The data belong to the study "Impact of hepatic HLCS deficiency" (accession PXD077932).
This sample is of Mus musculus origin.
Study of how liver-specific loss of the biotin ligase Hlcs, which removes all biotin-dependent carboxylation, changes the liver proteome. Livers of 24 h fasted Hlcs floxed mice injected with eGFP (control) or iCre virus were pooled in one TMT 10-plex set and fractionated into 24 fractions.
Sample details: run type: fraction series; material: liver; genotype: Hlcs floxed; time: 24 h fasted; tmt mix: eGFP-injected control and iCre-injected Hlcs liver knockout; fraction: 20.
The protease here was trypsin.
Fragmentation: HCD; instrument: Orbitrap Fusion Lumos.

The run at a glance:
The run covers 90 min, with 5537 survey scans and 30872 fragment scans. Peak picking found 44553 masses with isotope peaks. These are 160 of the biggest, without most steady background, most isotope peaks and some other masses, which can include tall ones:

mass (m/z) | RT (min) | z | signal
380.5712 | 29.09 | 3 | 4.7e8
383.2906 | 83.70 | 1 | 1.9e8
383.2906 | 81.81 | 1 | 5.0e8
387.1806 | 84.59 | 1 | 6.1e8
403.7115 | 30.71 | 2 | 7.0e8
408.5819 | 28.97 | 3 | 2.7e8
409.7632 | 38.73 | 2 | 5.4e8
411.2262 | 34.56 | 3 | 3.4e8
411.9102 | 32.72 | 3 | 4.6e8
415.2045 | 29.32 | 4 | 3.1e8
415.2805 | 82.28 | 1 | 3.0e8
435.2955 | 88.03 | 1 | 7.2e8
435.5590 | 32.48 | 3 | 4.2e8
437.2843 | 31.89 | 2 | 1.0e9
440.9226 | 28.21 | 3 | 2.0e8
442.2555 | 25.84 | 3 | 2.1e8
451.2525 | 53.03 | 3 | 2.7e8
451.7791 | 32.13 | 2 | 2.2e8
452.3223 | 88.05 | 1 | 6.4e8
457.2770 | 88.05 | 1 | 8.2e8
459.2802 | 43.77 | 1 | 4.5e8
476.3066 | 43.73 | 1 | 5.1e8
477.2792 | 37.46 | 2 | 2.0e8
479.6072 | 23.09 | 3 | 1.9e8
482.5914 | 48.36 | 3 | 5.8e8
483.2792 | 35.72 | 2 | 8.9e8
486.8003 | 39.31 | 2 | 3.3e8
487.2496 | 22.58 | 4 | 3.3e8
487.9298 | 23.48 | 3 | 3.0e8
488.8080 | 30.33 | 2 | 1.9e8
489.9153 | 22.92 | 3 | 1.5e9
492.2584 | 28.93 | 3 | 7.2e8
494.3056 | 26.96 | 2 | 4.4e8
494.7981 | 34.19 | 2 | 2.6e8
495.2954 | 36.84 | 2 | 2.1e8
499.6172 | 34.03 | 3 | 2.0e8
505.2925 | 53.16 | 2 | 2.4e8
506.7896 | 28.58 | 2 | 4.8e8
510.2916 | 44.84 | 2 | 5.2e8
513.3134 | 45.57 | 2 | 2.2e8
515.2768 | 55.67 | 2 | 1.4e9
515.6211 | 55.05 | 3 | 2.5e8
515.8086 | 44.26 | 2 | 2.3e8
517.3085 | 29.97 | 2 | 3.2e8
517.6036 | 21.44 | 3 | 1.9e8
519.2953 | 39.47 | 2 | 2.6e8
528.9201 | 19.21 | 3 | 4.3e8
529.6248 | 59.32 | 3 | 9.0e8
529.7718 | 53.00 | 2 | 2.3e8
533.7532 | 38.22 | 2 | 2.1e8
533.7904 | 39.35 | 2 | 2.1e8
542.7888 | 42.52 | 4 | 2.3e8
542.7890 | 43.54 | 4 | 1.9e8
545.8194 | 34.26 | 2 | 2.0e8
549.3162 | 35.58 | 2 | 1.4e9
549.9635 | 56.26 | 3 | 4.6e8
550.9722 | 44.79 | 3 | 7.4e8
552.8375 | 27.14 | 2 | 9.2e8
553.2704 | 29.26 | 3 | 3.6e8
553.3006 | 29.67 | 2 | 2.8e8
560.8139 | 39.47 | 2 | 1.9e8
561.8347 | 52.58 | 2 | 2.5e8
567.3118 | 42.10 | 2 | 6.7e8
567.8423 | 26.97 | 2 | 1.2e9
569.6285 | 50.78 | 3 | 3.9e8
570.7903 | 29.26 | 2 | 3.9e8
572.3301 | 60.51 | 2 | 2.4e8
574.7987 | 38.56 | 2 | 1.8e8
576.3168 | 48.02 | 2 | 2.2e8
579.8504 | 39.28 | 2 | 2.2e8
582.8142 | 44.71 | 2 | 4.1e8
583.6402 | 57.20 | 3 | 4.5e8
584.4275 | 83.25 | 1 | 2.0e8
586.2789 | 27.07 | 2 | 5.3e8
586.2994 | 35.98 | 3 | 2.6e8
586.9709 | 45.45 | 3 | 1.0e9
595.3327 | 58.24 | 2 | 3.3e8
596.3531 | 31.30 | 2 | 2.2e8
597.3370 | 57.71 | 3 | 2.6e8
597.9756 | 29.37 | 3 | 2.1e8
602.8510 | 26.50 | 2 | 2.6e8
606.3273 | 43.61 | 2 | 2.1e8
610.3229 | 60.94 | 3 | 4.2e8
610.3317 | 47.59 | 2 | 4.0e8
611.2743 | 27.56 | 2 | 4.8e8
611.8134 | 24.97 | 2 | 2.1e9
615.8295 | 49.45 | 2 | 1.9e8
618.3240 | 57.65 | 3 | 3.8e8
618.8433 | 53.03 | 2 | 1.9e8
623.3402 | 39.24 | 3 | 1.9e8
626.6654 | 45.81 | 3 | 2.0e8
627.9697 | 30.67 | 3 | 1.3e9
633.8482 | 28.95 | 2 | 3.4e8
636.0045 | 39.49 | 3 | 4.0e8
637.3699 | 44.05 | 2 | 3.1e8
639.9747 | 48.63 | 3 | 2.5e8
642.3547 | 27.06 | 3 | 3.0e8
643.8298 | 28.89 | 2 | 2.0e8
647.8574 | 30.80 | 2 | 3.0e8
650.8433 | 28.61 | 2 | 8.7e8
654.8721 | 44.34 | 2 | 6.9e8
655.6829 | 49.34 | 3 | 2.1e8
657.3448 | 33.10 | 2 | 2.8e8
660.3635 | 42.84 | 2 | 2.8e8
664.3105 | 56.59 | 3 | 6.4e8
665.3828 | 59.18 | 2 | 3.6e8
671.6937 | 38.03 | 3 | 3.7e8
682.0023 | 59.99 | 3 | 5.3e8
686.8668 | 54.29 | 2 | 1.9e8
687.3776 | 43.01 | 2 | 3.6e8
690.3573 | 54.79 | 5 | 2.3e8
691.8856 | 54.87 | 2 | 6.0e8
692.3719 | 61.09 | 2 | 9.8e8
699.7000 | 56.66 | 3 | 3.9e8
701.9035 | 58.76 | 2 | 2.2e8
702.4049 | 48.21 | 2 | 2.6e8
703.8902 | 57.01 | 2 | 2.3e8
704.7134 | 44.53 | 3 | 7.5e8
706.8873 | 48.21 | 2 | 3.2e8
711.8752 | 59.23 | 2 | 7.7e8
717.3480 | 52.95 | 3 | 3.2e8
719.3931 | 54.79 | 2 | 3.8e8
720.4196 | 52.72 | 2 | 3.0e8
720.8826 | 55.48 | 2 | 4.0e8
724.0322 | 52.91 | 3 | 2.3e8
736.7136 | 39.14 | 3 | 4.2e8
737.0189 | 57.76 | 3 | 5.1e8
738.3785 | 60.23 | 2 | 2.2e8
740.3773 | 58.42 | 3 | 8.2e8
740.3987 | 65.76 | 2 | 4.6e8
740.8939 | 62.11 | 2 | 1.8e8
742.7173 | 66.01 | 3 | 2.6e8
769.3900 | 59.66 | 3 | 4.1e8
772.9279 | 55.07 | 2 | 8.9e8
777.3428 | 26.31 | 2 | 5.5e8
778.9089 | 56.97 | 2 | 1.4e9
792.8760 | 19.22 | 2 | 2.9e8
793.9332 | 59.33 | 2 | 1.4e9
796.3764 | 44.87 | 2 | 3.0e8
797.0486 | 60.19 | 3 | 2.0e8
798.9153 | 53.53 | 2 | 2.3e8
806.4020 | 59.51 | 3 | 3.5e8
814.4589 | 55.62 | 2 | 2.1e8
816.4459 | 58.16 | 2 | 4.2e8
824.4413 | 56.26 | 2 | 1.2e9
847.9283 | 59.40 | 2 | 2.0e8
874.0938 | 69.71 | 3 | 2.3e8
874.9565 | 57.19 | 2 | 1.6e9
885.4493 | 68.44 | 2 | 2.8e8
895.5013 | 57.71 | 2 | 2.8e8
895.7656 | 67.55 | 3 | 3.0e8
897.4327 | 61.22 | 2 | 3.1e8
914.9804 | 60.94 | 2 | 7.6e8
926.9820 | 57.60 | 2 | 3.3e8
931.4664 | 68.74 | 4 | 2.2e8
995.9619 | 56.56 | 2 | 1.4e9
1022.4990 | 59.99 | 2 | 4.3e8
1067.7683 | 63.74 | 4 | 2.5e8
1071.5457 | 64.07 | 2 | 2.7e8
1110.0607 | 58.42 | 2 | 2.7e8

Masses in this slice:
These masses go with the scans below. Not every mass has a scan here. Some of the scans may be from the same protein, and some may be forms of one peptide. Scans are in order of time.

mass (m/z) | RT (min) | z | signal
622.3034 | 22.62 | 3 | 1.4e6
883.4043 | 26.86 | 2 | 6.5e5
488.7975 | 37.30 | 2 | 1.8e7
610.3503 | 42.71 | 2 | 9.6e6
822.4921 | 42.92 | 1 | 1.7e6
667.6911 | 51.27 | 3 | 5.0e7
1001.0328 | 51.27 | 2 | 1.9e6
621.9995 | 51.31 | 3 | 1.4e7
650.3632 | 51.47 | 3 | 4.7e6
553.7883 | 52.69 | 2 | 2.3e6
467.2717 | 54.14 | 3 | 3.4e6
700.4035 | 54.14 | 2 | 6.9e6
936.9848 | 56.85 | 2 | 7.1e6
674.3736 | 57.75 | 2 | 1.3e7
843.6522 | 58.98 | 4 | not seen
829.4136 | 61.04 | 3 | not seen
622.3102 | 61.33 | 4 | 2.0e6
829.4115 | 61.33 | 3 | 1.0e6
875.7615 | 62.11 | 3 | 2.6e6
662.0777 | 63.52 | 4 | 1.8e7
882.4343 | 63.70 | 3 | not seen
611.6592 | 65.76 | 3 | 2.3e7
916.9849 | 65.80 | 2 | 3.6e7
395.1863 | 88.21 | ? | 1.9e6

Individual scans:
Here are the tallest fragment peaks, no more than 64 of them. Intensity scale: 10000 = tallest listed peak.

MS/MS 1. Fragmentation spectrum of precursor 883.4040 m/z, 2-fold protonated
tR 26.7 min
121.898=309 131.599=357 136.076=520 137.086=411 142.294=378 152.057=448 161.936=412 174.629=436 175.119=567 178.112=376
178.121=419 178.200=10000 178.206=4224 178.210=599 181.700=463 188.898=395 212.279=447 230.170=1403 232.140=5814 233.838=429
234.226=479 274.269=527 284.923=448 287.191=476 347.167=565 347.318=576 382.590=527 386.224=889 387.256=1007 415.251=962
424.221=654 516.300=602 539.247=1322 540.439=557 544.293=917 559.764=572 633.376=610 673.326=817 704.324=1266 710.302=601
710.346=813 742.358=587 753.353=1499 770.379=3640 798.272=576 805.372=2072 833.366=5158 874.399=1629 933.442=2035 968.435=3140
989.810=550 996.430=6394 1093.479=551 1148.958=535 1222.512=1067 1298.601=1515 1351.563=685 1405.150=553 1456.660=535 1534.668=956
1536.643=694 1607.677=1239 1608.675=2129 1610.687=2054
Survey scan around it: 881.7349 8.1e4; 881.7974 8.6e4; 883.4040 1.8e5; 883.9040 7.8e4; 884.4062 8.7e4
Assignments: 175.119 [y1 +R]; 232.140 [y2 +G]; 347.167 [y3 +D]; 673.326 [y6 +PTQ]; 770.379 [y7 +P]; 933.442 [y8 +Y]; 1222.512 [y10 +C(cam)E]; 1351.563 [y11 +E]; 287.191 [b1 +(tmt)-G]; 415.251 [b2 +Q]; 544.293 [b3 +E]; 704.324 [b4 +C(cam)]; 833.366 [b5 +E]; 996.430 [b6 +Y]; 1093.479 [b7 +P]; 1534.668 [b11]; 753.353 [y7-NH3]; 387.256 [a2]; 516.300 [a3]; 805.372 [a5]; 968.435 [a6]; 874.399 [p-H2O^2+]; 424.221 [int(PPTQ)]; 539.247 [int(PPTQD)]; 136.076 [immonium Y]; 230.170 [whole tag]
Proposed peptides:
1. (tmt)-GQEC(cam)EYPPTQDGR, probability 0.99
Protein: Methionine aminopeptidase 2 (Metap2, O08663)

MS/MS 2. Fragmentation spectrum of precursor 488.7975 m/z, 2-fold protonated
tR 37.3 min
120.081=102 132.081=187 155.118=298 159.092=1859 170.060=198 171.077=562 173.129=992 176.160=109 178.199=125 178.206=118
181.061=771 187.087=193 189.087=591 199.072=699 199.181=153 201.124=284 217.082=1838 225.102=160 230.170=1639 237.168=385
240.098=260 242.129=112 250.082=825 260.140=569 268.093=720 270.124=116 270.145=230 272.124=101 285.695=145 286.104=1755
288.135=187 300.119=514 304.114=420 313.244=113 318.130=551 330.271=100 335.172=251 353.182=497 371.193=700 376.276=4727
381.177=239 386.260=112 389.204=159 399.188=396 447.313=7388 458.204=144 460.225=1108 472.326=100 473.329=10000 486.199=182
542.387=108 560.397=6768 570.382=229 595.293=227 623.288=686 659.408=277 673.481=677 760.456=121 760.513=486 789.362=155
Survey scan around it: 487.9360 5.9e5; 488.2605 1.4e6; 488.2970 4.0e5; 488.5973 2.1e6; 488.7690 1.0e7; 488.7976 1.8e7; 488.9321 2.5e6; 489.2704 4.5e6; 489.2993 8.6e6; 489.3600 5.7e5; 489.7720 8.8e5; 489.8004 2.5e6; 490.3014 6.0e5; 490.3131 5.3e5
Assignments: 376.276 [y1 +K(tmt)]; 447.313 [y2 +A]; 560.397 [y3 +L]; 673.481 [y4 +I]; 760.513 [y5 +S]; 217.082 [b2 +ES]; 304.114 [b3 +S]; 542.387 [y3-H2O]; 199.072 [b2-H2O]; 286.104 [b3-H2O]; 399.188 [b4-H2O]; 189.087 [a2]; 173.129 [int(SI-CO)]; 201.124 [int(SI)]; 230.170 [whole tag]
Proposed peptides:
1. ESSILAK(tmt), probability 0.98
Protein: AP-2 complex subunit alpha-1 (Ap2a1, P17426) (or a close relative)

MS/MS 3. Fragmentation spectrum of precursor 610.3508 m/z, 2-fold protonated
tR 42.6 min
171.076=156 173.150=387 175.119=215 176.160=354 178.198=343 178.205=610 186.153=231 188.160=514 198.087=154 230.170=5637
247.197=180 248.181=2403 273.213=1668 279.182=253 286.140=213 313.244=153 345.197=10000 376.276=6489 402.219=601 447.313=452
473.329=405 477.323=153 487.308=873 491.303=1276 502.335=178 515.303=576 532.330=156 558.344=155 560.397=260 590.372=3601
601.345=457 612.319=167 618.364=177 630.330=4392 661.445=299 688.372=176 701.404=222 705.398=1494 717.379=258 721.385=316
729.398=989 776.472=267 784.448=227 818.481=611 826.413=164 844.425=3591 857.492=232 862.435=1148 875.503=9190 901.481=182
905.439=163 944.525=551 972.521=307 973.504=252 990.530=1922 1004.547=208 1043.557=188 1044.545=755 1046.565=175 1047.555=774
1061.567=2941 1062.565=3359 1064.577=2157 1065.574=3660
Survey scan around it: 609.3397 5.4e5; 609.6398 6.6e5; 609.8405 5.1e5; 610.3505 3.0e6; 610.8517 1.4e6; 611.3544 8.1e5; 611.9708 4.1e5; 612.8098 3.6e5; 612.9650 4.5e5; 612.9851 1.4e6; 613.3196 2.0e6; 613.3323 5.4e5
Assignments: 376.276 [y1 +K(tmt)]; 491.303 [y2 +D]; 590.372 [y3 +V]; 705.398 [y4 +D]; 818.481 [y5 +I]; 875.503 [y6 +G]; 345.197 [b1 +(tmt)-N(deam)]; 402.219 [b2 +G]; 515.303 [b3 +I]; 630.330 [b4 +D]; 729.398 [b5 +V]; 844.425 [b6 +D]; 688.372 [y4-NH3]; 857.492 [y6-H2O]; 612.319 [b4-H2O]; 826.413 [b6-H2O]; 487.308 [a3]; 701.404 [a5]; 601.345 [p-H2O^2+]; 286.140 [int(GID)]; 230.170 [whole tag]
Proposed peptides:
1. (tmt)-N(deam)GIDVDK(tmt), probability 0.99
Protein: Deoxynucleoside triphosphate triphosphohydrolase SAMHD1 (Samhd1, Q60710) (or a close relative)

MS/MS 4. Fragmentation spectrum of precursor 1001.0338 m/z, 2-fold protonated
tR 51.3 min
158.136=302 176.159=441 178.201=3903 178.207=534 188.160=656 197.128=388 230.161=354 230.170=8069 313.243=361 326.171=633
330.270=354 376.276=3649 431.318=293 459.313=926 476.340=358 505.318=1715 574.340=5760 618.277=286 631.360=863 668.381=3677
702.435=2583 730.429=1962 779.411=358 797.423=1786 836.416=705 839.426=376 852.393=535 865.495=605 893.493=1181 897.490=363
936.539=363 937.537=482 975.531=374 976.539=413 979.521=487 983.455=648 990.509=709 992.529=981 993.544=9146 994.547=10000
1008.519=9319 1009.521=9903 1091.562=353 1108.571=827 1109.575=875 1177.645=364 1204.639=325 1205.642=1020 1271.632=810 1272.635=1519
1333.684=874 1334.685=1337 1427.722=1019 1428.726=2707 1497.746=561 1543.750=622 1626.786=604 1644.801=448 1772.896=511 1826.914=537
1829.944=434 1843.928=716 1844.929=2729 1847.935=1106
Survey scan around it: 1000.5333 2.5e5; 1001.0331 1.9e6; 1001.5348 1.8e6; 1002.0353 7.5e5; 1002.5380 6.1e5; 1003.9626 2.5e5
Assignments: 376.276 [y1 +K(tmt)]; 505.318 [y2 +E]; 668.381 [y3 +Y]; 797.423 [y4 +E]; 993.544 [y6 +PV]; 1108.571 [y7 +D]; 1271.632 [y8 +Y]; 1427.722 [y10 +GV]; 459.313 [b2 +K(tmt)T]; 574.340 [b3 +D]; 631.360 [b4 +G]; 730.429 [b5 +V]; 893.493 [b6 +Y]; 1008.519 [b7 +D]; 1204.639 [b9 +PV]; 1333.684 [b10 +E]; 779.411 [y4-H2O]; 975.531 [y6-H2O]; 1626.786 [y12-NH3]; 990.509 [b7-H2O]; 330.270 [a1]; 431.318 [a2]; 702.435 [a5]; 865.495 [a6]; 197.128 [int(PV)]; 326.171 [int(PVE)]; 618.277 [int(PVEYE)]; 230.170 [whole tag]; 976.539 [y6-H2O M+1]; 994.547 [y6 M+1]; 1009.521 [b7 M+1]; 1109.575 [y7 M+1]; 1334.685 [b10 M+1]
Proposed peptides:
1. K(tmt)TDGVYDPVEYEK(tmt), probability 0.65
2. (tmt)-KTDGVYDPVEYEK(tmt), probability 0.30
The doubt is over which residue is modified.
Protein: Alpha-aminoadipic semialdehyde synthase, mitochondrial (Aass, Q99K67)

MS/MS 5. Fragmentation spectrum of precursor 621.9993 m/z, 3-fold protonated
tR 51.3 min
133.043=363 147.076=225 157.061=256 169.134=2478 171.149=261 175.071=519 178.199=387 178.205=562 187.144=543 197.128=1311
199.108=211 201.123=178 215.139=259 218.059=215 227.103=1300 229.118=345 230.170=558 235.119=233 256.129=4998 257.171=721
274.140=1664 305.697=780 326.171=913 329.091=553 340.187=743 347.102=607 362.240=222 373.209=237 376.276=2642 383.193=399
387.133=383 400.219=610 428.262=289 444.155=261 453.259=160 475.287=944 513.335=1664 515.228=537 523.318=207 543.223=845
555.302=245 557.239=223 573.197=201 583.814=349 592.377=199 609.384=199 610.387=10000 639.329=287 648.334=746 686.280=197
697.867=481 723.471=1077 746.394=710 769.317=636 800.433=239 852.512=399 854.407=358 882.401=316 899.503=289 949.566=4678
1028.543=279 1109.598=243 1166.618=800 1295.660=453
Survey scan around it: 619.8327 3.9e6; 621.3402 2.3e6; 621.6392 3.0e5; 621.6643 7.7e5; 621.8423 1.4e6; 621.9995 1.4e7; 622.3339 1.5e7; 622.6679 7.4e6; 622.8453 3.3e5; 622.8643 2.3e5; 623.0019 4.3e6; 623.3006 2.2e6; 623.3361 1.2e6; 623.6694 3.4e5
Assignments: 376.276 [y1 +K(tmt)]; 513.335 [y2 +H]; 257.171 [y2^2+]; 610.387 [y3 +P]; 305.697 [y3^2+]; 723.471 [y4 +L]; 362.240 [y4^2+]; 852.512 [y5 +E]; 949.566 [y6 +P]; 475.287 [y6^2+]; 1109.598 [y7 +C(cam)]; 555.302 [y7^2+]; 1166.618 [y8 +G]; 583.814 [y8^2+]; 1295.660 [y9 +E]; 648.334 [y9^2+]; 697.867 [y10^2+ +V]; 746.394 [y11^2+ +P]; 175.071 [b2 +SS]; 274.140 [b3 +V]; 373.209 [b4 +V]; 592.377 [y3-H2O]; 639.329 [y9-H2O^2+]; 157.061 [b2-H2O]; 256.129 [b3-H2O]; 147.076 [a2]; 169.134 [int(VP-CO)]; 197.128 [int(VP)]; 199.108 [int(PE-CO)]; 201.123 [int(VE-CO)]; 218.059 [int(GC(cam))]; 227.103 [int(PE)]; 229.118 [int(VE)]; 235.119 [int(PH)]; 326.171 [int(PVE)]; 329.091 [int(EGC(cam)-H2O)]; 340.187 [int(PEL)]; 347.102 [int(EGC(cam))]; 383.193 [int(PVEG)]; 387.133 [int(C(cam)PE)]; 444.155 [int(EGC(cam)P)]; 543.223 [int(PVEGC(cam))]; 133.043 [immonium C(cam)]; 230.170 [whole tag]
Proposed peptides:
1. SSVVPVEGC(cam)PELPHK(tmt), probability 0.99
Protein: Alpha-aminoadipic semialdehyde synthase, mitochondrial (Aass, Q99K67)

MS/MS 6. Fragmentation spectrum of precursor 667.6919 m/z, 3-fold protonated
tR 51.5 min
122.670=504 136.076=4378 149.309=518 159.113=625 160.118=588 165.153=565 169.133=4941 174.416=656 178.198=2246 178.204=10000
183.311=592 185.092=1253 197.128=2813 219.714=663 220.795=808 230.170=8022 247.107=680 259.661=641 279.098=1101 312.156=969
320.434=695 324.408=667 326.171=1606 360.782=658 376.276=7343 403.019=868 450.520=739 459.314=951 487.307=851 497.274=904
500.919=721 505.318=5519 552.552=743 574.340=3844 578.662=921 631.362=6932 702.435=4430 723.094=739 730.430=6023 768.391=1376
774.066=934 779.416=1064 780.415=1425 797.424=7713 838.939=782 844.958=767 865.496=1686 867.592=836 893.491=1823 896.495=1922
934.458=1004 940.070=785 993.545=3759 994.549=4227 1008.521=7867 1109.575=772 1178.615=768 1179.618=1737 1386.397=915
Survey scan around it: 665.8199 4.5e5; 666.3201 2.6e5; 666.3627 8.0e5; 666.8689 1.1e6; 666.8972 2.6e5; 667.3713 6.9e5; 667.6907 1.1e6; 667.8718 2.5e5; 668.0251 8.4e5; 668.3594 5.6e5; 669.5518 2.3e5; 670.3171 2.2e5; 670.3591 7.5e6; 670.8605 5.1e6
Assignments: 376.276 [y1 +K(tmt)]; 505.318 [y2 +E]; 797.424 [y4 +EY]; 896.495 [y5 +V]; 993.545 [y6 +P]; 497.274 [y6^2+]; 459.314 [b2 +K(tmt)T]; 574.340 [b3 +D]; 631.362 [b4 +G]; 730.430 [b5 +V]; 893.491 [b6 +Y]; 1008.521 [b7 +D]; 487.307 [y2-H2O]; 779.416 [y4-H2O]; 702.435 [a5]; 865.496 [a6]; 169.133 [int(PV-CO)]; 197.128 [int(PV)]; 279.098 [int(YD)]; 312.156 [int(DPV)]; 326.171 [int(PVE)]; 136.076 [immonium Y]; 230.170 [whole tag]; 994.549 [y6 M+1]
Proposed peptides:
1. K(tmt)TDGVYDPVEYEK(tmt), probability 0.98
Protein: Alpha-aminoadipic semialdehyde synthase, mitochondrial (Aass, Q99K67)

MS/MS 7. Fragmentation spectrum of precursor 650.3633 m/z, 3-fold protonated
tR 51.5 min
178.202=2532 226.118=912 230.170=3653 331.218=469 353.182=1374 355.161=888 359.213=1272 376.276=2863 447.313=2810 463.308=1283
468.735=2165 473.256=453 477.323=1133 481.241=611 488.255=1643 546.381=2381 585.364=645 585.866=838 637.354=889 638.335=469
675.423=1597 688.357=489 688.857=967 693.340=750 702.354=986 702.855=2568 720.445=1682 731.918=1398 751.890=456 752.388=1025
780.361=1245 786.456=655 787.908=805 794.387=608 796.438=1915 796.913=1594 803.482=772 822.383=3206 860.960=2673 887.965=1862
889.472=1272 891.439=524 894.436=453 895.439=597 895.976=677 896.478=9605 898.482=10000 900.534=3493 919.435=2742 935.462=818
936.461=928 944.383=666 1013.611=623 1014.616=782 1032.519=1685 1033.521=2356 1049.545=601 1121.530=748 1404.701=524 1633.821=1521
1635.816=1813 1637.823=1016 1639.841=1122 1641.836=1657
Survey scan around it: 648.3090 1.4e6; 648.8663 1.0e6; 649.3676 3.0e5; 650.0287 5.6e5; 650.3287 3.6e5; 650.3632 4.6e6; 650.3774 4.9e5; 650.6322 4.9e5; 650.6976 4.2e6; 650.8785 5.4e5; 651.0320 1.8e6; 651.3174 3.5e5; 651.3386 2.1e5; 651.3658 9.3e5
Assignments: 376.276 [y1 +K(tmt)]; 447.313 [y2 +A]; 546.381 [y3 +V]; 675.423 [y4 +E]; 803.482 [y5 +Q]; 900.534 [y6 +P]; 1013.611 [y7 +L]; 585.364 [y8^2+ +R]; 359.213 [b1 +(tmt)-E]; 488.255 [b2 +E]; 780.361 [b4 +YE]; 936.461 [b5 +R]; 468.735 [b5^2+]; 1049.545 [b6 +L]; 702.354 [b9^2+ +PQE]; 751.890 [b10^2+ +V]; 786.456 [y5-NH3]; 919.435 [b5-NH3]; 1032.519 [b6-NH3]; 331.218 [a1]; 355.161 [int(PQE)]; 230.170 [whole tag]; 585.866 [y8^2+ M+1]; 1014.616 [y7 M+1]
Proposed peptides:
1. (tmt)-EEYERLPQEVAK(tmt), probability 0.99
Protein: Deoxynucleoside triphosphate triphosphohydrolase SAMHD1 (Samhd1, Q60710)

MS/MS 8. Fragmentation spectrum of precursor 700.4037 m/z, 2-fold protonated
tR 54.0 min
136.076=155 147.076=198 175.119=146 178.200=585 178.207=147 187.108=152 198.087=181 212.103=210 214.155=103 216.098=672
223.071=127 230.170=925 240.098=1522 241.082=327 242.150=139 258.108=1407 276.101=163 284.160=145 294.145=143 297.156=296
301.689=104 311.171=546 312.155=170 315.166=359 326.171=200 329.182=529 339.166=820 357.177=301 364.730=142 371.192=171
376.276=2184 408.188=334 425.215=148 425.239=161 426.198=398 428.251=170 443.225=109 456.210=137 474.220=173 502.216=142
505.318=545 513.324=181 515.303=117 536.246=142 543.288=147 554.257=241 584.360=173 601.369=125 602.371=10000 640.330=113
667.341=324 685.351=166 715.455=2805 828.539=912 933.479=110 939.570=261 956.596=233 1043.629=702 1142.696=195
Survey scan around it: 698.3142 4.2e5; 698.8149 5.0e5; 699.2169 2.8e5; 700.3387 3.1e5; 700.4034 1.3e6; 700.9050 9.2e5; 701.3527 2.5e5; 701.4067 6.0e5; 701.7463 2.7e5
Assignments: 376.276 [y1 +K(tmt)]; 505.318 [y2 +E]; 602.371 [y3 +P]; 715.455 [y4 +L]; 828.539 [y5 +L]; 956.596 [y6 +Q]; 1043.629 [y7 +S]; 1142.696 [y8 +V]; 258.108 [b2 +EQ]; 357.177 [b3 +V]; 685.351 [b6 +SQL]; 584.360 [y3-H2O]; 939.570 [y6-NH3]; 240.098 [b2-H2O]; 241.082 [b2-NH3]; 339.166 [b3-H2O]; 426.198 [b4-H2O]; 554.257 [b5-H2O]; 667.341 [b6-H2O]; 329.182 [a3]; 187.108 [int(VS)]; 198.087 [int(SQ-H2O)]; 214.155 [int(QL-CO)]; 216.098 [int(SQ)]; 242.150 [int(QL)]; 297.156 [int(QVS-H2O)]; 315.166 [int(QVS)]; 428.251 [int(VSQL)]; 443.225 [int(QVSQ)]; 230.170 [whole tag]
Proposed peptides:
1. EQVSQLLPEK(tmt), probability 0.99
Protein: Deoxynucleoside triphosphate triphosphohydrolase SAMHD1 (Samhd1, Q60710)

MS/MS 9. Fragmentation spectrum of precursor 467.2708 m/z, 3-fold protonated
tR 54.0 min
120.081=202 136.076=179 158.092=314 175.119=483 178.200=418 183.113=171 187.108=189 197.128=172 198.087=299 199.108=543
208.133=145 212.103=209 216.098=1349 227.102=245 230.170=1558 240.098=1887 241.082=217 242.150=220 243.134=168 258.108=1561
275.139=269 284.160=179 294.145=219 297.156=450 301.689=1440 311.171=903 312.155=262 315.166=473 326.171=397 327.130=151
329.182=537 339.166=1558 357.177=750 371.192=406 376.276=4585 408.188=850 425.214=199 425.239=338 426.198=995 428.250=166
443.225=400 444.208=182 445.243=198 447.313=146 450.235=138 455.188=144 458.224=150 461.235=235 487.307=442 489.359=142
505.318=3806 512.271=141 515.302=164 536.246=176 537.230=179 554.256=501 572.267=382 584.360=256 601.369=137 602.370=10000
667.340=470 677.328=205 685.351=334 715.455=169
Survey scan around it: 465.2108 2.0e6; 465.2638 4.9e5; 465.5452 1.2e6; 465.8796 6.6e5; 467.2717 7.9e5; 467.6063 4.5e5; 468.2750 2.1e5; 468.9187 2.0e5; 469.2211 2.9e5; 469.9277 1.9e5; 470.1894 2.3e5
Same neutral mass as scan 8, at another charge and at about the same time. Shared peaks include that scan's b2, b3, b6, y1, y2, y3 and y4.
Assignments: 376.276 [y1 +K(tmt)]; 505.318 [y2 +E]; 602.370 [y3 +P]; 301.689 [y3^2+]; 715.455 [y4 +L]; 258.108 [b2 +EQ]; 357.177 [b3 +V]; 444.208 [b4 +S]; 572.267 [b5 +Q]; 685.351 [b6 +L]; 487.307 [y2-H2O]; 584.360 [y3-H2O]; 240.098 [b2-H2O]; 241.082 [b2-NH3]; 339.166 [b3-H2O]; 426.198 [b4-H2O]; 554.256 [b5-H2O]; 667.340 [b6-H2O]; 329.182 [a3]; 187.108 [int(VS)]; 198.087 [int(SQ-H2O)]; 199.108 [int(PE-CO)]; 216.098 [int(SQ)]; 227.102 [int(PE)]; 242.150 [int(QL)]; 297.156 [int(QVS-H2O)]; 315.166 [int(QVS)]; 428.250 [int(VSQL)]; 443.225 [int(QVSQ)]; 230.170 [whole tag]
Proposed peptides:
1. EQVSQLLPEK(tmt), probability 0.99
Protein: Deoxynucleoside triphosphate triphosphohydrolase SAMHD1 (Samhd1, Q60710)

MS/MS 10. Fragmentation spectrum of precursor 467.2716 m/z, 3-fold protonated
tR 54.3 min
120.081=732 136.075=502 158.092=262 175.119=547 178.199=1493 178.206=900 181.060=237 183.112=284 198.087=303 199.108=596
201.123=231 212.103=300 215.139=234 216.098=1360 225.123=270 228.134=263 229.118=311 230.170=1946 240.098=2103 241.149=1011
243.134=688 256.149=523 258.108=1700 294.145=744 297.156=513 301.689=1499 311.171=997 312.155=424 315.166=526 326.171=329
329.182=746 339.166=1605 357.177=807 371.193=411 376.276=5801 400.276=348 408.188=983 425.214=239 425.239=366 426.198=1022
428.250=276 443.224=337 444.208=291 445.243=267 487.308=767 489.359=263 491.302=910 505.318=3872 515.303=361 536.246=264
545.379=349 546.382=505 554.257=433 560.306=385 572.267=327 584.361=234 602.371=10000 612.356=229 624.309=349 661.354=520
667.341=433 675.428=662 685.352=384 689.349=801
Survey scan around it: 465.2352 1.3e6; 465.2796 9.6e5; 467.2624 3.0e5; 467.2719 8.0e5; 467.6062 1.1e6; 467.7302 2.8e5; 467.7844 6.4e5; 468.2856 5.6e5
The same neutral mass as scan 8, at another charge and at about the same time. Recurring here: scan 8's b2, b3, b6, y1, y2 and y3.
Assignments: 376.276 [y1 +K(tmt)]; 505.318 [y2 +E]; 602.371 [y3 +P]; 301.689 [y3^2+]; 258.108 [b2 +EQ]; 357.177 [b3 +V]; 444.208 [b4 +S]; 572.267 [b5 +Q]; 685.352 [b6 +L]; 487.308 [y2-H2O]; 584.361 [y3-H2O]; 240.098 [b2-H2O]; 339.166 [b3-H2O]; 426.198 [b4-H2O]; 554.257 [b5-H2O]; 667.341 [b6-H2O]; 329.182 [a3]; 198.087 [int(SQ-H2O)]; 216.098 [int(SQ)]; 228.134 [int(QV)]; 297.156 [int(QVS-H2O)]; 315.166 [int(QVS)]; 428.250 [int(VSQL)]; 443.224 [int(QVSQ)]; 230.170 [whole tag]
Proposed peptides:
1. EQVSQLLPEK(tmt), probability 0.99
Protein: Deoxynucleoside triphosphate triphosphohydrolase SAMHD1 (Samhd1, Q60710)

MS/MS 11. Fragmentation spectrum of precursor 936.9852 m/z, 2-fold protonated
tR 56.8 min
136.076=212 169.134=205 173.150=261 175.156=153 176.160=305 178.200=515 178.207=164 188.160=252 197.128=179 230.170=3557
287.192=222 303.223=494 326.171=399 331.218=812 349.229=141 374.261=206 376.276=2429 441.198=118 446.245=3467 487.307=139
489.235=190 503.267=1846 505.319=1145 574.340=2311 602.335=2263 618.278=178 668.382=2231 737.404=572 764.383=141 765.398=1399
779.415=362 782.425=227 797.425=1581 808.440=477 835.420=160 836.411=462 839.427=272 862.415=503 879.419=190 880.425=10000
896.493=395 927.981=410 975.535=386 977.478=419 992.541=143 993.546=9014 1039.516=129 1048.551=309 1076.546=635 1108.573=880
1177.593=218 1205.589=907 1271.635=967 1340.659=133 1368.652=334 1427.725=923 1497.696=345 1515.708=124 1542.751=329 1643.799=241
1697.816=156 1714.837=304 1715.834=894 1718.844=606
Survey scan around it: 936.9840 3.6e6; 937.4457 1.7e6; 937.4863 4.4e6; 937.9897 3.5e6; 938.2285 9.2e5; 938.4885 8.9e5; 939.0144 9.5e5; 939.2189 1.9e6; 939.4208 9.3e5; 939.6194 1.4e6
Compared with scan 6, this peptide measures about 128.10 Da lighter. Recurring here: that scan's y1, y2, y4, y5 and y6. Moved by the same mass: scan 6's b2 to 331.218 (b1 here), b3 to 446.245 (b2 here), b4 to 503.267 (b3 here), b5 to 602.335 (b4 here), b6 to 765.398 (b5 here).
Assignments: 376.276 [y1 +K(tmt)]; 505.319 [y2 +E]; 668.382 [y3 +Y]; 797.425 [y4 +E]; 896.493 [y5 +V]; 993.546 [y6 +P]; 1108.573 [y7 +D]; 1271.635 [y8 +Y]; 1427.725 [y10 +GV]; 1542.751 [y11 +D]; 331.218 [b1 +(tmt)-T]; 446.245 [b2 +D]; 503.267 [b3 +G]; 602.335 [b4 +V]; 765.398 [b5 +Y]; 880.425 [b6 +D]; 977.478 [b7 +P]; 1076.546 [b8 +V]; 1205.589 [b9 +E]; 1368.652 [b10 +Y]; 1497.696 [b11 +E]; 487.307 [y2-H2O]; 779.415 [y4-H2O]; 975.535 [y6-H2O]; 862.415 [b6-H2O]; 303.223 [a1]; 574.340 [a4]; 737.404 [a5]; 1048.551 [a8]; 1177.593 [a9]; 1340.659 [a10]; 927.981 [p-H2O^2+]; 169.134 [int(PV-CO)]; 197.128 [int(PV)]; 326.171 [int(PVE)]; 441.198 [int(DPVE)]; 489.235 [int(PVEY)]; 618.278 [int(PVEYE)]; 136.076 [immonium Y]; 230.170 [whole tag]
Proposed peptides:
1. (tmt)-TDGVYDPVEYEK(tmt), probability 0.99
Protein: Alpha-aminoadipic semialdehyde synthase, mitochondrial (Aass, Q99K67)

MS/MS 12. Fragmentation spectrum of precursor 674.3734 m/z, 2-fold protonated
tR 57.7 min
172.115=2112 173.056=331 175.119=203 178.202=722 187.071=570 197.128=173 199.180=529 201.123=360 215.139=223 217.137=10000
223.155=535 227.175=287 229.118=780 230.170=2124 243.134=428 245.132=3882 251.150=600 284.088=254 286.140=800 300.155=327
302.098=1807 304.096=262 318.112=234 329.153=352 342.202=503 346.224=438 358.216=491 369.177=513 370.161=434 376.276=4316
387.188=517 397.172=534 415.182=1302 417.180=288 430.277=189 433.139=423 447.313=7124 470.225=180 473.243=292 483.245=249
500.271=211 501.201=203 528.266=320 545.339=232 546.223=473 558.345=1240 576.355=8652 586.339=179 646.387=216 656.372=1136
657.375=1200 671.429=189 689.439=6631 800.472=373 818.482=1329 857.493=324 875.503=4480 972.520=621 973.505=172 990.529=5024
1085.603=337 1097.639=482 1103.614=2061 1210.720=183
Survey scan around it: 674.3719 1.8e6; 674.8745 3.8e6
Assignments: 376.276 [y1 +K(tmt)]; 447.313 [y2 +A]; 576.355 [y3 +E]; 689.439 [y4 +I]; 818.482 [y5 +E]; 875.503 [y6 +G]; 990.529 [y7 +D]; 1103.614 [y8 +L]; 245.132 [b2 +ML]; 358.216 [b3 +L]; 473.243 [b4 +D]; 558.345 [y3-H2O]; 671.429 [y4-H2O]; 800.472 [y5-H2O]; 857.493 [y6-H2O]; 972.520 [y7-H2O]; 973.505 [y7-NH3]; 1085.603 [y8-H2O]; 217.137 [a2]; 173.056 [int(DG)]; 187.071 [int(GE)]; 199.180 [int(LL-CO)]; 201.123 [int(LD-CO)]; 215.139 [int(EI-CO)]; 227.175 [int(LL)]; 229.118 [int(LD)]; 243.134 [int(EI)]; 284.088 [int(DGE-H2O)]; 286.140 [int(LDG)]; 300.155 [int(GEI)]; 302.098 [int(DGE)]; 342.202 [int(LLD)]; 415.182 [int(LDGE)]; 230.170 [whole tag]
Proposed peptides:
1. MLLDGEIEAK(tmt), probability 0.99
Protein: Alpha-aminoadipic semialdehyde synthase, mitochondrial (Aass, Q99K67)

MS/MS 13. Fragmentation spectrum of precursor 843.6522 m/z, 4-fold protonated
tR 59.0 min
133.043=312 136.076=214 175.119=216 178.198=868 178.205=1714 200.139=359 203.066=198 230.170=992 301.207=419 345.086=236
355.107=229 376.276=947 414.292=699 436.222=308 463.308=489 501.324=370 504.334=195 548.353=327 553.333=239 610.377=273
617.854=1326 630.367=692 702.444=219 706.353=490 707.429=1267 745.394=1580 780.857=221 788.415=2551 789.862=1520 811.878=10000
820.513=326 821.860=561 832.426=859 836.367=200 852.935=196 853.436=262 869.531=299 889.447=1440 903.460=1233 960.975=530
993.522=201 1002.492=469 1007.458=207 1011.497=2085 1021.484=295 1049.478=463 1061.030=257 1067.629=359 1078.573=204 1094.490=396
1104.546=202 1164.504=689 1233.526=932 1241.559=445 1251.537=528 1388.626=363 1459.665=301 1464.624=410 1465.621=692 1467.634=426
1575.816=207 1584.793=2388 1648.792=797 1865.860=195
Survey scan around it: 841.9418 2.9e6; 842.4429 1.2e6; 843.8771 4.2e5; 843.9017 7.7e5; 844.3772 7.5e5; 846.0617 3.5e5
Assignments: 376.276 [y1 +K(tmt)]; 463.308 [y2 +S]; 610.377 [y3 +F]; 707.429 [y4 +P]; 820.513 [y5 +L]; 553.333 [y7^2+ +RE]; 617.854 [y8^2+ +E]; 1575.816 [y11 +PED]; 788.415 [y11^2+]; 852.935 [y12^2+ +E]; 903.460 [y13^2+ +T]; 960.975 [y14^2+ +D]; 1011.497 [y15^2+ +T]; 1061.030 [y16^2+ +V]; 1104.546 [y17^2+ +S]; 301.207 [b1 +(tmt)-A]; 414.292 [b2 +I]; 501.324 [b3 +S]; 630.367 [b4 +E]; 745.394 [b5 +D]; 832.426 [b6 +S]; 889.447 [b7 +G]; 1049.478 [b8 +C(cam)]; 1164.504 [b9 +D]; 1251.537 [b10 +S]; 1002.492 [y15-H2O^2+]; 1233.526 [b10-H2O]; 1021.484 [a8]; 203.066 [int(DS)]; 133.043 [immonium C(cam)]; 230.170 [whole tag]; 853.436 [y12^2+ M+1]
Proposed peptides:
1. (tmt)-AISEDSGC(cam)DSVTDTEPEDERELPFSK(tmt), probability 0.99
Protein: Phosphoinositide 3-kinase adapter protein 1 (Pik3ap1, Q9EQ32)

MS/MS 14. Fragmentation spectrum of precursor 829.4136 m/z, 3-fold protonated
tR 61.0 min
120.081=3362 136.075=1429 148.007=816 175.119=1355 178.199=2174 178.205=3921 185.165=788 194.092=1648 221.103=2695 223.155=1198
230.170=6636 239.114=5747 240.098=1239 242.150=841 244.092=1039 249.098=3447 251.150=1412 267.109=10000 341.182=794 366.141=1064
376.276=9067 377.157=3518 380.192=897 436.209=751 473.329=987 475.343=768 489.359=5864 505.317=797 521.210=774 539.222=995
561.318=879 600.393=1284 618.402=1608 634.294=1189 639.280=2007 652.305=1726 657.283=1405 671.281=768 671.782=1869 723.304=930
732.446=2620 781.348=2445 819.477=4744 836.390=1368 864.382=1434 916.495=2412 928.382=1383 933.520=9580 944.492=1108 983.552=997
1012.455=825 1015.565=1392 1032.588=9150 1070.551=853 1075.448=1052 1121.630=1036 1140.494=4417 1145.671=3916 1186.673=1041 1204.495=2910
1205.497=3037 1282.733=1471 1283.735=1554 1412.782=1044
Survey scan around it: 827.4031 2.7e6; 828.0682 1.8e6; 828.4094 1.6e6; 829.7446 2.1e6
Assignments: 376.276 [y1 +K(tmt)]; 489.359 [y2 +L]; 618.402 [y3 +E]; 732.446 [y4 +N]; 819.477 [y5 +S]; 933.520 [y6 +N]; 1032.588 [y7 +V]; 1145.671 [y8 +L]; 1282.733 [y9 +H]; 267.109 [b2 +HE]; 539.222 [b5 +QGS]; 652.305 [b6 +I]; 781.348 [b7 +E]; 928.382 [b8 +M(ox)]; 1075.448 [b9 +F]; 1204.495 [b10 +E]; 671.281 [b11^2+ +H]; 600.393 [y3-H2O]; 916.495 [y6-NH3]; 1015.565 [y7-NH3]; 249.098 [b2-H2O]; 377.157 [b3-H2O]; 521.210 [b5-H2O]; 634.294 [b6-H2O]; 864.382 [b8-CH4SO]; 1140.494 [b10-CH4SO]; 239.114 [a2]; 223.155 [int(HL-CO)]; 244.092 [int(NE)]; 251.150 [int(HL)]; 380.192 [int(EHL)]; 120.081 [immonium F]; 230.170 [whole tag]; 1205.497 [b10 M+1]; 1283.735 [y9 M+1]
Proposed peptides:
1. HEQGSIEM(ox)FEHLVNSNELK(tmt), probability 0.99
Protein: Deoxynucleoside triphosphate triphosphohydrolase SAMHD1 (Samhd1, Q60710)

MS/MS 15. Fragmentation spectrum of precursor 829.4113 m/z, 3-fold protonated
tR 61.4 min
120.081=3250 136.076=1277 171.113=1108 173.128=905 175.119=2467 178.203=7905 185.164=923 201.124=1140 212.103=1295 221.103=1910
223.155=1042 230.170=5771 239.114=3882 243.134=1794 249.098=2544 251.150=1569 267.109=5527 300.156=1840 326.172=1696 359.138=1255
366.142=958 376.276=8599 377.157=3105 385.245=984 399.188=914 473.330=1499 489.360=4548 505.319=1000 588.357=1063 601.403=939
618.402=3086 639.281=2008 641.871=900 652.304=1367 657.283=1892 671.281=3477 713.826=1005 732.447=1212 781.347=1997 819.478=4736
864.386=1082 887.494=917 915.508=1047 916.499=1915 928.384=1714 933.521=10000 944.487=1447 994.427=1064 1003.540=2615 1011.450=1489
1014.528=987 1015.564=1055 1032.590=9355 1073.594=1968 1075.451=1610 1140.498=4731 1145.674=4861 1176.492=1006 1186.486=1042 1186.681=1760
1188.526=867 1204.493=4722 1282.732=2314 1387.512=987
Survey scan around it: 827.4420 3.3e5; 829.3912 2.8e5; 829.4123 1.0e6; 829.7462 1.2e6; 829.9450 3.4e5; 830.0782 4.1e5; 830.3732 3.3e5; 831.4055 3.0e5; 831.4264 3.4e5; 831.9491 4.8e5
The same precursor as scan 14 and at about the same time. Shared peaks include that scan's y2, y3, y4, y5, y6, y7, y8 and y9.
Assignments: 376.276 [y1 +K(tmt)]; 489.360 [y2 +L]; 618.402 [y3 +E]; 732.447 [y4 +N]; 819.478 [y5 +S]; 933.521 [y6 +N]; 1032.590 [y7 +V]; 1145.674 [y8 +L]; 1282.732 [y9 +H]; 641.871 [y9^2+]; 267.109 [b2 +HE]; 652.304 [b6]; 781.347 [b7 +E]; 928.384 [b8 +M(ox)]; 1075.451 [b9 +F]; 1204.493 [b10 +E]; 671.281 [b11^2+ +H]; 915.508 [y6-H2O]; 916.499 [y6-NH3]; 1015.564 [y7-NH3]; 249.098 [b2-H2O]; 377.157 [b3-H2O]; 864.386 [b8-CH4SO]; 1011.450 [b9-CH4SO]; 1140.498 [b10-CH4SO]; 1186.486 [b10-H2O]; 239.114 [a2]; 1176.492 [a10]; 173.128 [int(SI-CO)]; 201.124 [int(SI)]; 223.155 [int(HL-CO)]; 243.134 [int(IE)]; 251.150 [int(HL)]; 120.081 [immonium F]; 230.170 [whole tag]
Proposed peptides:
1. HEQGSIEM(ox)FEHLVNSNELK(tmt), probability 0.99
Protein: Deoxynucleoside triphosphate triphosphohydrolase SAMHD1 (Samhd1, Q60710)

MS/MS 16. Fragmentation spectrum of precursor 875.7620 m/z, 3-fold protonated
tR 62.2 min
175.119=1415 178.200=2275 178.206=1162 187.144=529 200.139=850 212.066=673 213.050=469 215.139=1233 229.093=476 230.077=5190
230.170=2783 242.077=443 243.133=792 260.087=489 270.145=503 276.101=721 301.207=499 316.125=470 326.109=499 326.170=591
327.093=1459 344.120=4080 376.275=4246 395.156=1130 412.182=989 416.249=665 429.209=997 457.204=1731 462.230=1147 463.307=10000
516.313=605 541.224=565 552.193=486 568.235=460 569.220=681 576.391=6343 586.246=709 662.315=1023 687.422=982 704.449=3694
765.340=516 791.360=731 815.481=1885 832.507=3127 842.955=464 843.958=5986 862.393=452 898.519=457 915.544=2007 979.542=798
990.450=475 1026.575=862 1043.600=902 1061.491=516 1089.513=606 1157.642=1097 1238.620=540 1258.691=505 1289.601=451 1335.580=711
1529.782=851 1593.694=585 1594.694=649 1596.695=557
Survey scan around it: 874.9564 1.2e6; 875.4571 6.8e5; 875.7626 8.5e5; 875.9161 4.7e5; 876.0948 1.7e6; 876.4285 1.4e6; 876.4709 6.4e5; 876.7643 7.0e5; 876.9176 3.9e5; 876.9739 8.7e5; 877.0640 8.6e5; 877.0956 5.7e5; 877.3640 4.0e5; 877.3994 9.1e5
Assignments: 376.275 [y1 +K(tmt)]; 463.307 [y2 +S]; 576.391 [y3 +L]; 704.449 [y4 +Q]; 832.507 [y5 +Q]; 979.542 [y6 +M(ox)]; 230.077 [b2 +DN]; 344.120 [b3 +N]; 457.204 [b4 +I]; 586.246 [b5 +E]; 687.422 [y4-NH3]; 815.481 [y5-NH3]; 915.544 [y6-CH4SO]; 1043.600 [y7-CH4SO]; 1157.642 [y8-CH4SO]; 1258.691 [y9-CH4SO]; 212.066 [b2-H2O]; 213.050 [b2-NH3]; 326.109 [b3-H2O]; 327.093 [b3-NH3]; 568.235 [b5-H2O]; 569.220 [b5-NH3]; 316.125 [a3]; 429.209 [a4]; 187.144 [int(IT-CO)]; 215.139 [int(IT)]; 229.093 [int(NN)]; 242.077 [int(GSD-H2O)]; 243.133 [int(IE)]; 260.087 [int(GSD)]; 276.101 [int(QM(ox))]; 230.170 [whole tag]
Proposed peptides:
1. DNNIEITLGSDMTNQM(ox)QQLSK(tmt), probability 0.95
2. DNNIEITLGSDM(ox)TNQMQQLSK(tmt), probability 0.05
The doubt is over which residue is modified.
Protein: Alpha-aminoadipic semialdehyde synthase, mitochondrial (Aass, Q99K67)

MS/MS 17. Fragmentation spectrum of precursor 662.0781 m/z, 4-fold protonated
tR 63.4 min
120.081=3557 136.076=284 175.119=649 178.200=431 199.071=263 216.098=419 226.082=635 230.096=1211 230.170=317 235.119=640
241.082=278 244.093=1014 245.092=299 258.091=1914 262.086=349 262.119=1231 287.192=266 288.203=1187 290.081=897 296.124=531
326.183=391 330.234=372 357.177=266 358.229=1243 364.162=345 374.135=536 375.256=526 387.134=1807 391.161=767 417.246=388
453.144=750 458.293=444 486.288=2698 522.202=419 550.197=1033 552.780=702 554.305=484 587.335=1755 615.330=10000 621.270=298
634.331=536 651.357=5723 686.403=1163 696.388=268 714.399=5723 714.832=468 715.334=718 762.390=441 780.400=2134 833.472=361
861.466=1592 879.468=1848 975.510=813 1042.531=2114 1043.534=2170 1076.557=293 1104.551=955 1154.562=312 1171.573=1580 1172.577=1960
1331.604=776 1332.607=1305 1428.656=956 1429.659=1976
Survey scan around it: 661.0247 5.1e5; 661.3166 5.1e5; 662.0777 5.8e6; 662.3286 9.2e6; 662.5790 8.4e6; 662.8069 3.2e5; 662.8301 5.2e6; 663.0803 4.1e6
Assignments: 175.119 [y1 +R]; 288.203 [y2 +L]; 417.246 [y3 +E]; 554.305 [y4 +H]; 651.357 [y5 +P]; 326.183 [y5^2+]; 780.400 [y6 +E]; 879.468 [y7 +V]; 1042.531 [y8 +Y]; 1171.573 [y9 +E]; 1331.604 [y10 +C(cam)]; 1428.656 [y11 +P]; 714.832 [y11^2+]; 287.192 [b1 +(tmt)-G]; 358.229 [b2 +A]; 486.288 [b3 +Q]; 615.330 [b4 +E]; 714.399 [b5 +V]; 861.466 [b6 +F]; 975.510 [b7 +N]; 1104.551 [b8 +E]; 634.331 [y5-NH3]; 762.390 [y6-H2O]; 696.388 [b5-H2O]; 330.234 [a2]; 458.293 [a3]; 587.335 [a4]; 686.403 [a5]; 833.472 [a6]; 1076.557 [a8]; 216.098 [int(NE-CO)]; 226.082 [int(NE-H2O)]; 230.096 [int(PC(cam)-CO)]; 235.119 [int(PH)]; 244.093 [int(NE)]; 258.091 [int(PC(cam))]; 262.086 [int(C(cam)E-CO)]; 262.119 [int(FN)]; 290.081 [int(C(cam)E)]; 357.177 [int(QEV)]; 364.162 [int(EPH)]; 387.134 [int(PC(cam)E)]; 391.161 [int(FNE)]; 453.144 [int(C(cam)EY)]; 550.197 [int(PC(cam)EY)]; 120.081 [immonium F]; 136.076 [immonium Y]; 230.170 [whole tag]; 715.334 [y11^2+ M+1]; 1043.534 [y8 M+1]; 1172.577 [y9 M+1]
Proposed peptides:
1. (tmt)-GAQEVFNELPC(cam)EYVEPHELR, probability 0.99
Protein: Alpha-aminoadipic semialdehyde synthase, mitochondrial (Aass, Q99K67)

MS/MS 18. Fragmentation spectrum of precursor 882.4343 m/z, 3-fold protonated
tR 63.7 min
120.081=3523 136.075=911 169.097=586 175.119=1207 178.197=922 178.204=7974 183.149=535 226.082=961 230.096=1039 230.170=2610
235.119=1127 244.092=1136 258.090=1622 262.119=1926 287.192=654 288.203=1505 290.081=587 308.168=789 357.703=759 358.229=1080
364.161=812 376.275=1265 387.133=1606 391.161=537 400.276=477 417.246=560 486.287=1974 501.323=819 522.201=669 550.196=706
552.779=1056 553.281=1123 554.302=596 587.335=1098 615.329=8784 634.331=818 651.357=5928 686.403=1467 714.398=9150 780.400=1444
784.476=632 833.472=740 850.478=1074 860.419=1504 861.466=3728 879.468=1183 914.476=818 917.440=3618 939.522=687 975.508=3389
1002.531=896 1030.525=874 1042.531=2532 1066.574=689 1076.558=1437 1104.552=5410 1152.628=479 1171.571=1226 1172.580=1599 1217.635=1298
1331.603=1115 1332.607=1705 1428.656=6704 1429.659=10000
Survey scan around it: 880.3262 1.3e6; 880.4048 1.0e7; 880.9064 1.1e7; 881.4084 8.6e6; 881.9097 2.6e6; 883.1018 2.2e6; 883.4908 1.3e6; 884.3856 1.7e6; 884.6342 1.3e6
Same neutral mass as scan 17, at another charge and at about the same time. The peaks in common include scan 17's y4, y5, y6, y7, y8, y9, y10 and y11.
Assignments: 175.119 [y1 +R]; 288.203 [y2 +L]; 417.246 [y3 +E]; 554.302 [y4 +H]; 651.357 [y5 +P]; 780.400 [y6 +E]; 879.468 [y7 +V]; 1042.531 [y8 +Y]; 1171.571 [y9 +E]; 1331.603 [y10 +C(cam)]; 1428.656 [y11 +P]; 287.192 [b1 +(tmt)-G]; 358.229 [b2 +A]; 486.287 [b3 +Q]; 615.329 [b4 +E]; 714.398 [b5 +V]; 861.466 [b6 +F]; 975.508 [b7 +N]; 1104.552 [b8 +E]; 1217.635 [b9 +L]; 634.331 [y5-NH3]; 587.335 [a4]; 686.403 [a5]; 833.472 [a6]; 1076.558 [a8]; 226.082 [int(NE-H2O)]; 230.096 [int(PC(cam)-CO)]; 235.119 [int(PH)]; 244.092 [int(NE)]; 258.090 [int(PC(cam))]; 262.119 [int(FN)]; 290.081 [int(C(cam)E)]; 364.161 [int(EPH)]; 387.133 [int(PC(cam)E)]; 391.161 [int(FNE)]; 550.196 [int(PC(cam)EY)]; 120.081 [immonium F]; 136.075 [immonium Y]; 230.170 [whole tag]; 1172.580 [y9 M+1]; 1332.607 [y10 M+1]; 1429.659 [y11 M+1]
Proposed peptides:
1. (tmt)-GAQEVFNELPC(cam)EYVEPHELR, probability 0.99
Protein: Alpha-aminoadipic semialdehyde synthase, mitochondrial (Aass, Q99K67)
Probable second peptide in the scan: (tmt)-GLTDEDGLEPTIDK(tmt)PLEDSQPLEM(ox)VGPR [z=4] - 400.276 [b2]; 501.323 [b3]; 860.419 [b6]; 914.476 [y8]; 917.440 [b7]; 1030.525 [b8]

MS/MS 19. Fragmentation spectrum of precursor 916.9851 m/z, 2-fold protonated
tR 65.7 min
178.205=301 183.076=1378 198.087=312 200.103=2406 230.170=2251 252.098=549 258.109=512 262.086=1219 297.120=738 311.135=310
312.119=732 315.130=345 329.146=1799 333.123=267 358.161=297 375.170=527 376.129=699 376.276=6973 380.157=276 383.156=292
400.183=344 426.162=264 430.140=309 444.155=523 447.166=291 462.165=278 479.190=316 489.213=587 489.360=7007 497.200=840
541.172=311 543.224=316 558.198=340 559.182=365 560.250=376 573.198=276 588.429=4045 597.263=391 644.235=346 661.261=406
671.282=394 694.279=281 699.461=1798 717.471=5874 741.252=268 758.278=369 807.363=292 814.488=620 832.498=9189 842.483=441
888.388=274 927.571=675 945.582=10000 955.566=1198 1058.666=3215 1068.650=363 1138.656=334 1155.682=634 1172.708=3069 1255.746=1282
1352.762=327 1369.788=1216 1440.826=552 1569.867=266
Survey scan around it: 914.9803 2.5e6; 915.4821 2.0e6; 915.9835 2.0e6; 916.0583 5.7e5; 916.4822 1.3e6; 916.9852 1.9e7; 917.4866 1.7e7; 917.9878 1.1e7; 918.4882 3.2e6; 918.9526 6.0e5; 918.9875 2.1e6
Assignments: 376.276 [y1 +K(tmt)]; 489.360 [y2 +L]; 588.429 [y3 +V]; 717.471 [y4 +E]; 832.498 [y5 +D]; 945.582 [y6 +L]; 1058.666 [y7 +L]; 1172.708 [y8 +N]; 200.103 [b2 +AQ]; 329.146 [b3 +E]; 400.183 [b4 +A]; 661.261 [b6 +NM(ox)]; 888.388 [b8 +NL]; 699.461 [y4-H2O]; 814.488 [y5-H2O]; 927.571 [y6-H2O]; 1155.682 [y8-NH3]; 1255.746 [y9-CH4SO]; 1369.788 [y10-CH4SO]; 1440.826 [y11-CH4SO]; 1569.867 [y12-CH4SO]; 183.076 [b2-NH3]; 311.135 [b3-H2O]; 312.119 [b3-NH3]; 383.156 [b4-NH3]; 497.200 [b5-NH3]; 597.263 [b6-CH4SO]; 644.235 [b6-NH3]; 758.278 [b7-NH3]; 258.109 [int(QE)]; 262.086 [int(NM(ox))]; 297.120 [int(EAN-H2O)]; 315.130 [int(EAN)]; 333.123 [int(ANM(ox))]; 358.161 [int(LDE)]; 375.170 [int(M(ox)NL)]; 376.129 [int(NM(ox)N)]; 447.166 [int(ANM(ox)N)]; 462.165 [int(EANM(ox))]; 489.213 [int(NM(ox)NL)]; 230.170 [whole tag]
Proposed peptides:
1. AQEANM(ox)NLLDEVLK(tmt), probability 0.99
Protein: Alpha-aminoadipic semialdehyde synthase, mitochondrial (Aass, Q99K67)

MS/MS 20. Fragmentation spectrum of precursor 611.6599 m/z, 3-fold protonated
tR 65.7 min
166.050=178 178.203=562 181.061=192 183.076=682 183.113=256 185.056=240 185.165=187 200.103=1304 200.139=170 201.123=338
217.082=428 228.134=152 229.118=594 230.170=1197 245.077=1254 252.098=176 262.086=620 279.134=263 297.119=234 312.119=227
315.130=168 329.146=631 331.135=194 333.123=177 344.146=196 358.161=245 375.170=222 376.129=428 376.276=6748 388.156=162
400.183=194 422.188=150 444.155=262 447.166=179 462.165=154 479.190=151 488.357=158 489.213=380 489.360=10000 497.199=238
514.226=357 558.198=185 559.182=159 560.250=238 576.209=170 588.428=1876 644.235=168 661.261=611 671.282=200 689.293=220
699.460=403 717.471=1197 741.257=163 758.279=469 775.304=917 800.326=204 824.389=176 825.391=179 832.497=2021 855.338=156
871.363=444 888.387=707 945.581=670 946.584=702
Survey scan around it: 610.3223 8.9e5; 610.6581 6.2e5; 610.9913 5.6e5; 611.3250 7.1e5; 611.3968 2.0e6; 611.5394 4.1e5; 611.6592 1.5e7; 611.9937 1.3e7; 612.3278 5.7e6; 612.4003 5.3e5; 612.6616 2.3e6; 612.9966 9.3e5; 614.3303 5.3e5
The same neutral mass as scan 19, at another charge and at about the same time. The peaks in common include that scan's b6, b8, y1, y2, y3, y4, y5 and y6.
Assignments: 376.276 [y1 +K(tmt)]; 489.360 [y2 +L]; 588.428 [y3 +V]; 717.471 [y4 +E]; 832.497 [y5 +D]; 945.581 [y6 +L]; 200.103 [b2 +AQ]; 329.146 [b3 +E]; 400.183 [b4 +A]; 514.226 [b5 +N]; 661.261 [b6 +M(ox)]; 775.304 [b7 +N]; 888.387 [b8 +L]; 699.460 [y4-H2O]; 183.076 [b2-NH3]; 312.119 [b3-NH3]; 497.199 [b5-NH3]; 644.235 [b6-NH3]; 758.279 [b7-NH3]; 824.389 [b8-CH4SO]; 871.363 [b8-NH3]; 200.139 [int(NL-CO)]; 201.123 [int(LD-CO)]; 217.082 [int(DE-CO)]; 228.134 [int(NL)]; 229.118 [int(LD)]; 245.077 [int(DE)]; 262.086 [int(NM(ox))]; 297.119 [int(EAN-H2O)]; 315.130 [int(EAN)]; 333.123 [int(ANM(ox))]; 344.146 [int(DEV)]; 358.161 [int(LDE)]; 375.170 [int(M(ox)NL)]; 376.129 [int(NM(ox)N)]; 447.166 [int(ANM(ox)N)]; 462.165 [int(EANM(ox))]; 489.213 [int(NM(ox)NL)]; 230.170 [whole tag]; 825.391 [b8-CH4SO M+1]; 946.584 [y6 M+1]
Proposed peptides:
1. AQEANM(ox)NLLDEVLK(tmt), probability 0.99
Protein: Alpha-aminoadipic semialdehyde synthase, mitochondrial (Aass, Q99K67)

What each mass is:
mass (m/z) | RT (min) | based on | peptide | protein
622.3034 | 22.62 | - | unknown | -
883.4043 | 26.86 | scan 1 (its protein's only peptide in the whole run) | (tmt)-GQEC(cam)EYPPTQDGR | Metap2 (rests on one peptide)
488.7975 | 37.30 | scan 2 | ESSILAK(tmt) | Ap2a1 (or a close relative)
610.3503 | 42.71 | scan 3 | (tmt)-N(deam)GIDVDK(tmt) | Samhd1 (or a close relative)
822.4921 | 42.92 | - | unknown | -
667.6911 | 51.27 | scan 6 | K(tmt)TDGVYDPVEYEK(tmt) | Aass
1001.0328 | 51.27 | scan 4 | K(tmt)TDGVYDPVEYEK(tmt) (site uncertain) | Aass
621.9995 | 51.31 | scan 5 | SSVVPVEGC(cam)PELPHK(tmt) | Aass
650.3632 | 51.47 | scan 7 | (tmt)-EEYERLPQEVAK(tmt) | Samhd1
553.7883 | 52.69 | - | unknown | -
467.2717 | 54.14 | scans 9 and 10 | EQVSQLLPEK(tmt) | Samhd1
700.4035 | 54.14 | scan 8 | EQVSQLLPEK(tmt) | Samhd1
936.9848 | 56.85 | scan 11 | (tmt)-TDGVYDPVEYEK(tmt) | Aass
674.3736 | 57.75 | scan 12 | MLLDGEIEAK(tmt) | Aass
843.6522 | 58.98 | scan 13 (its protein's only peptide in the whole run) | (tmt)-AISEDSGC(cam)DSVTDTEPEDERELPFSK(tmt) | Pik3ap1 (rests on one peptide)
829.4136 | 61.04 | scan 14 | HEQGSIEM(ox)FEHLVNSNELK(tmt) | Samhd1
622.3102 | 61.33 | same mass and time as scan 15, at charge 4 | HEQGSIEM(ox)FEHLVNSNELK(tmt) | Samhd1
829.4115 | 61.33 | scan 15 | HEQGSIEM(ox)FEHLVNSNELK(tmt) | Samhd1
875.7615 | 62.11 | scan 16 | DNNIEITLGSDMTNQM(ox)QQLSK(tmt) (site uncertain) | Aass
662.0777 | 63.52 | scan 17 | (tmt)-GAQEVFNELPC(cam)EYVEPHELR | Aass
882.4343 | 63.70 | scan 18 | (tmt)-GAQEVFNELPC(cam)EYVEPHELR | Aass
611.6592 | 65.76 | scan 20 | AQEANM(ox)NLLDEVLK(tmt) | Aass
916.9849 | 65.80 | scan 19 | AQEANM(ox)NLLDEVLK(tmt) | Aass
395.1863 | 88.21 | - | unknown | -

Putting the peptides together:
- Scans 3, 7, 8, 9, 10, 14 and 15: 4 peptides of Deoxynucleoside triphosphate triphosphohydrolase SAMHD1 (Samhd1, Q60710). These scans cover residues 265-283, 338-344, 513-524 and 577-586 of its 658 residues. 1 of the peptides could also come from a close relative.
- Scans 4, 5, 6, 11, 12, 16, 17, 18, 19 and 20: 7 peptides of Alpha-aminoadipic semialdehyde synthase, mitochondrial (Aass, Q99K67). These scans cover residues 115-128, 230-249, 274-286, 334-348, 502-522 and 884-893 of its 926 residues.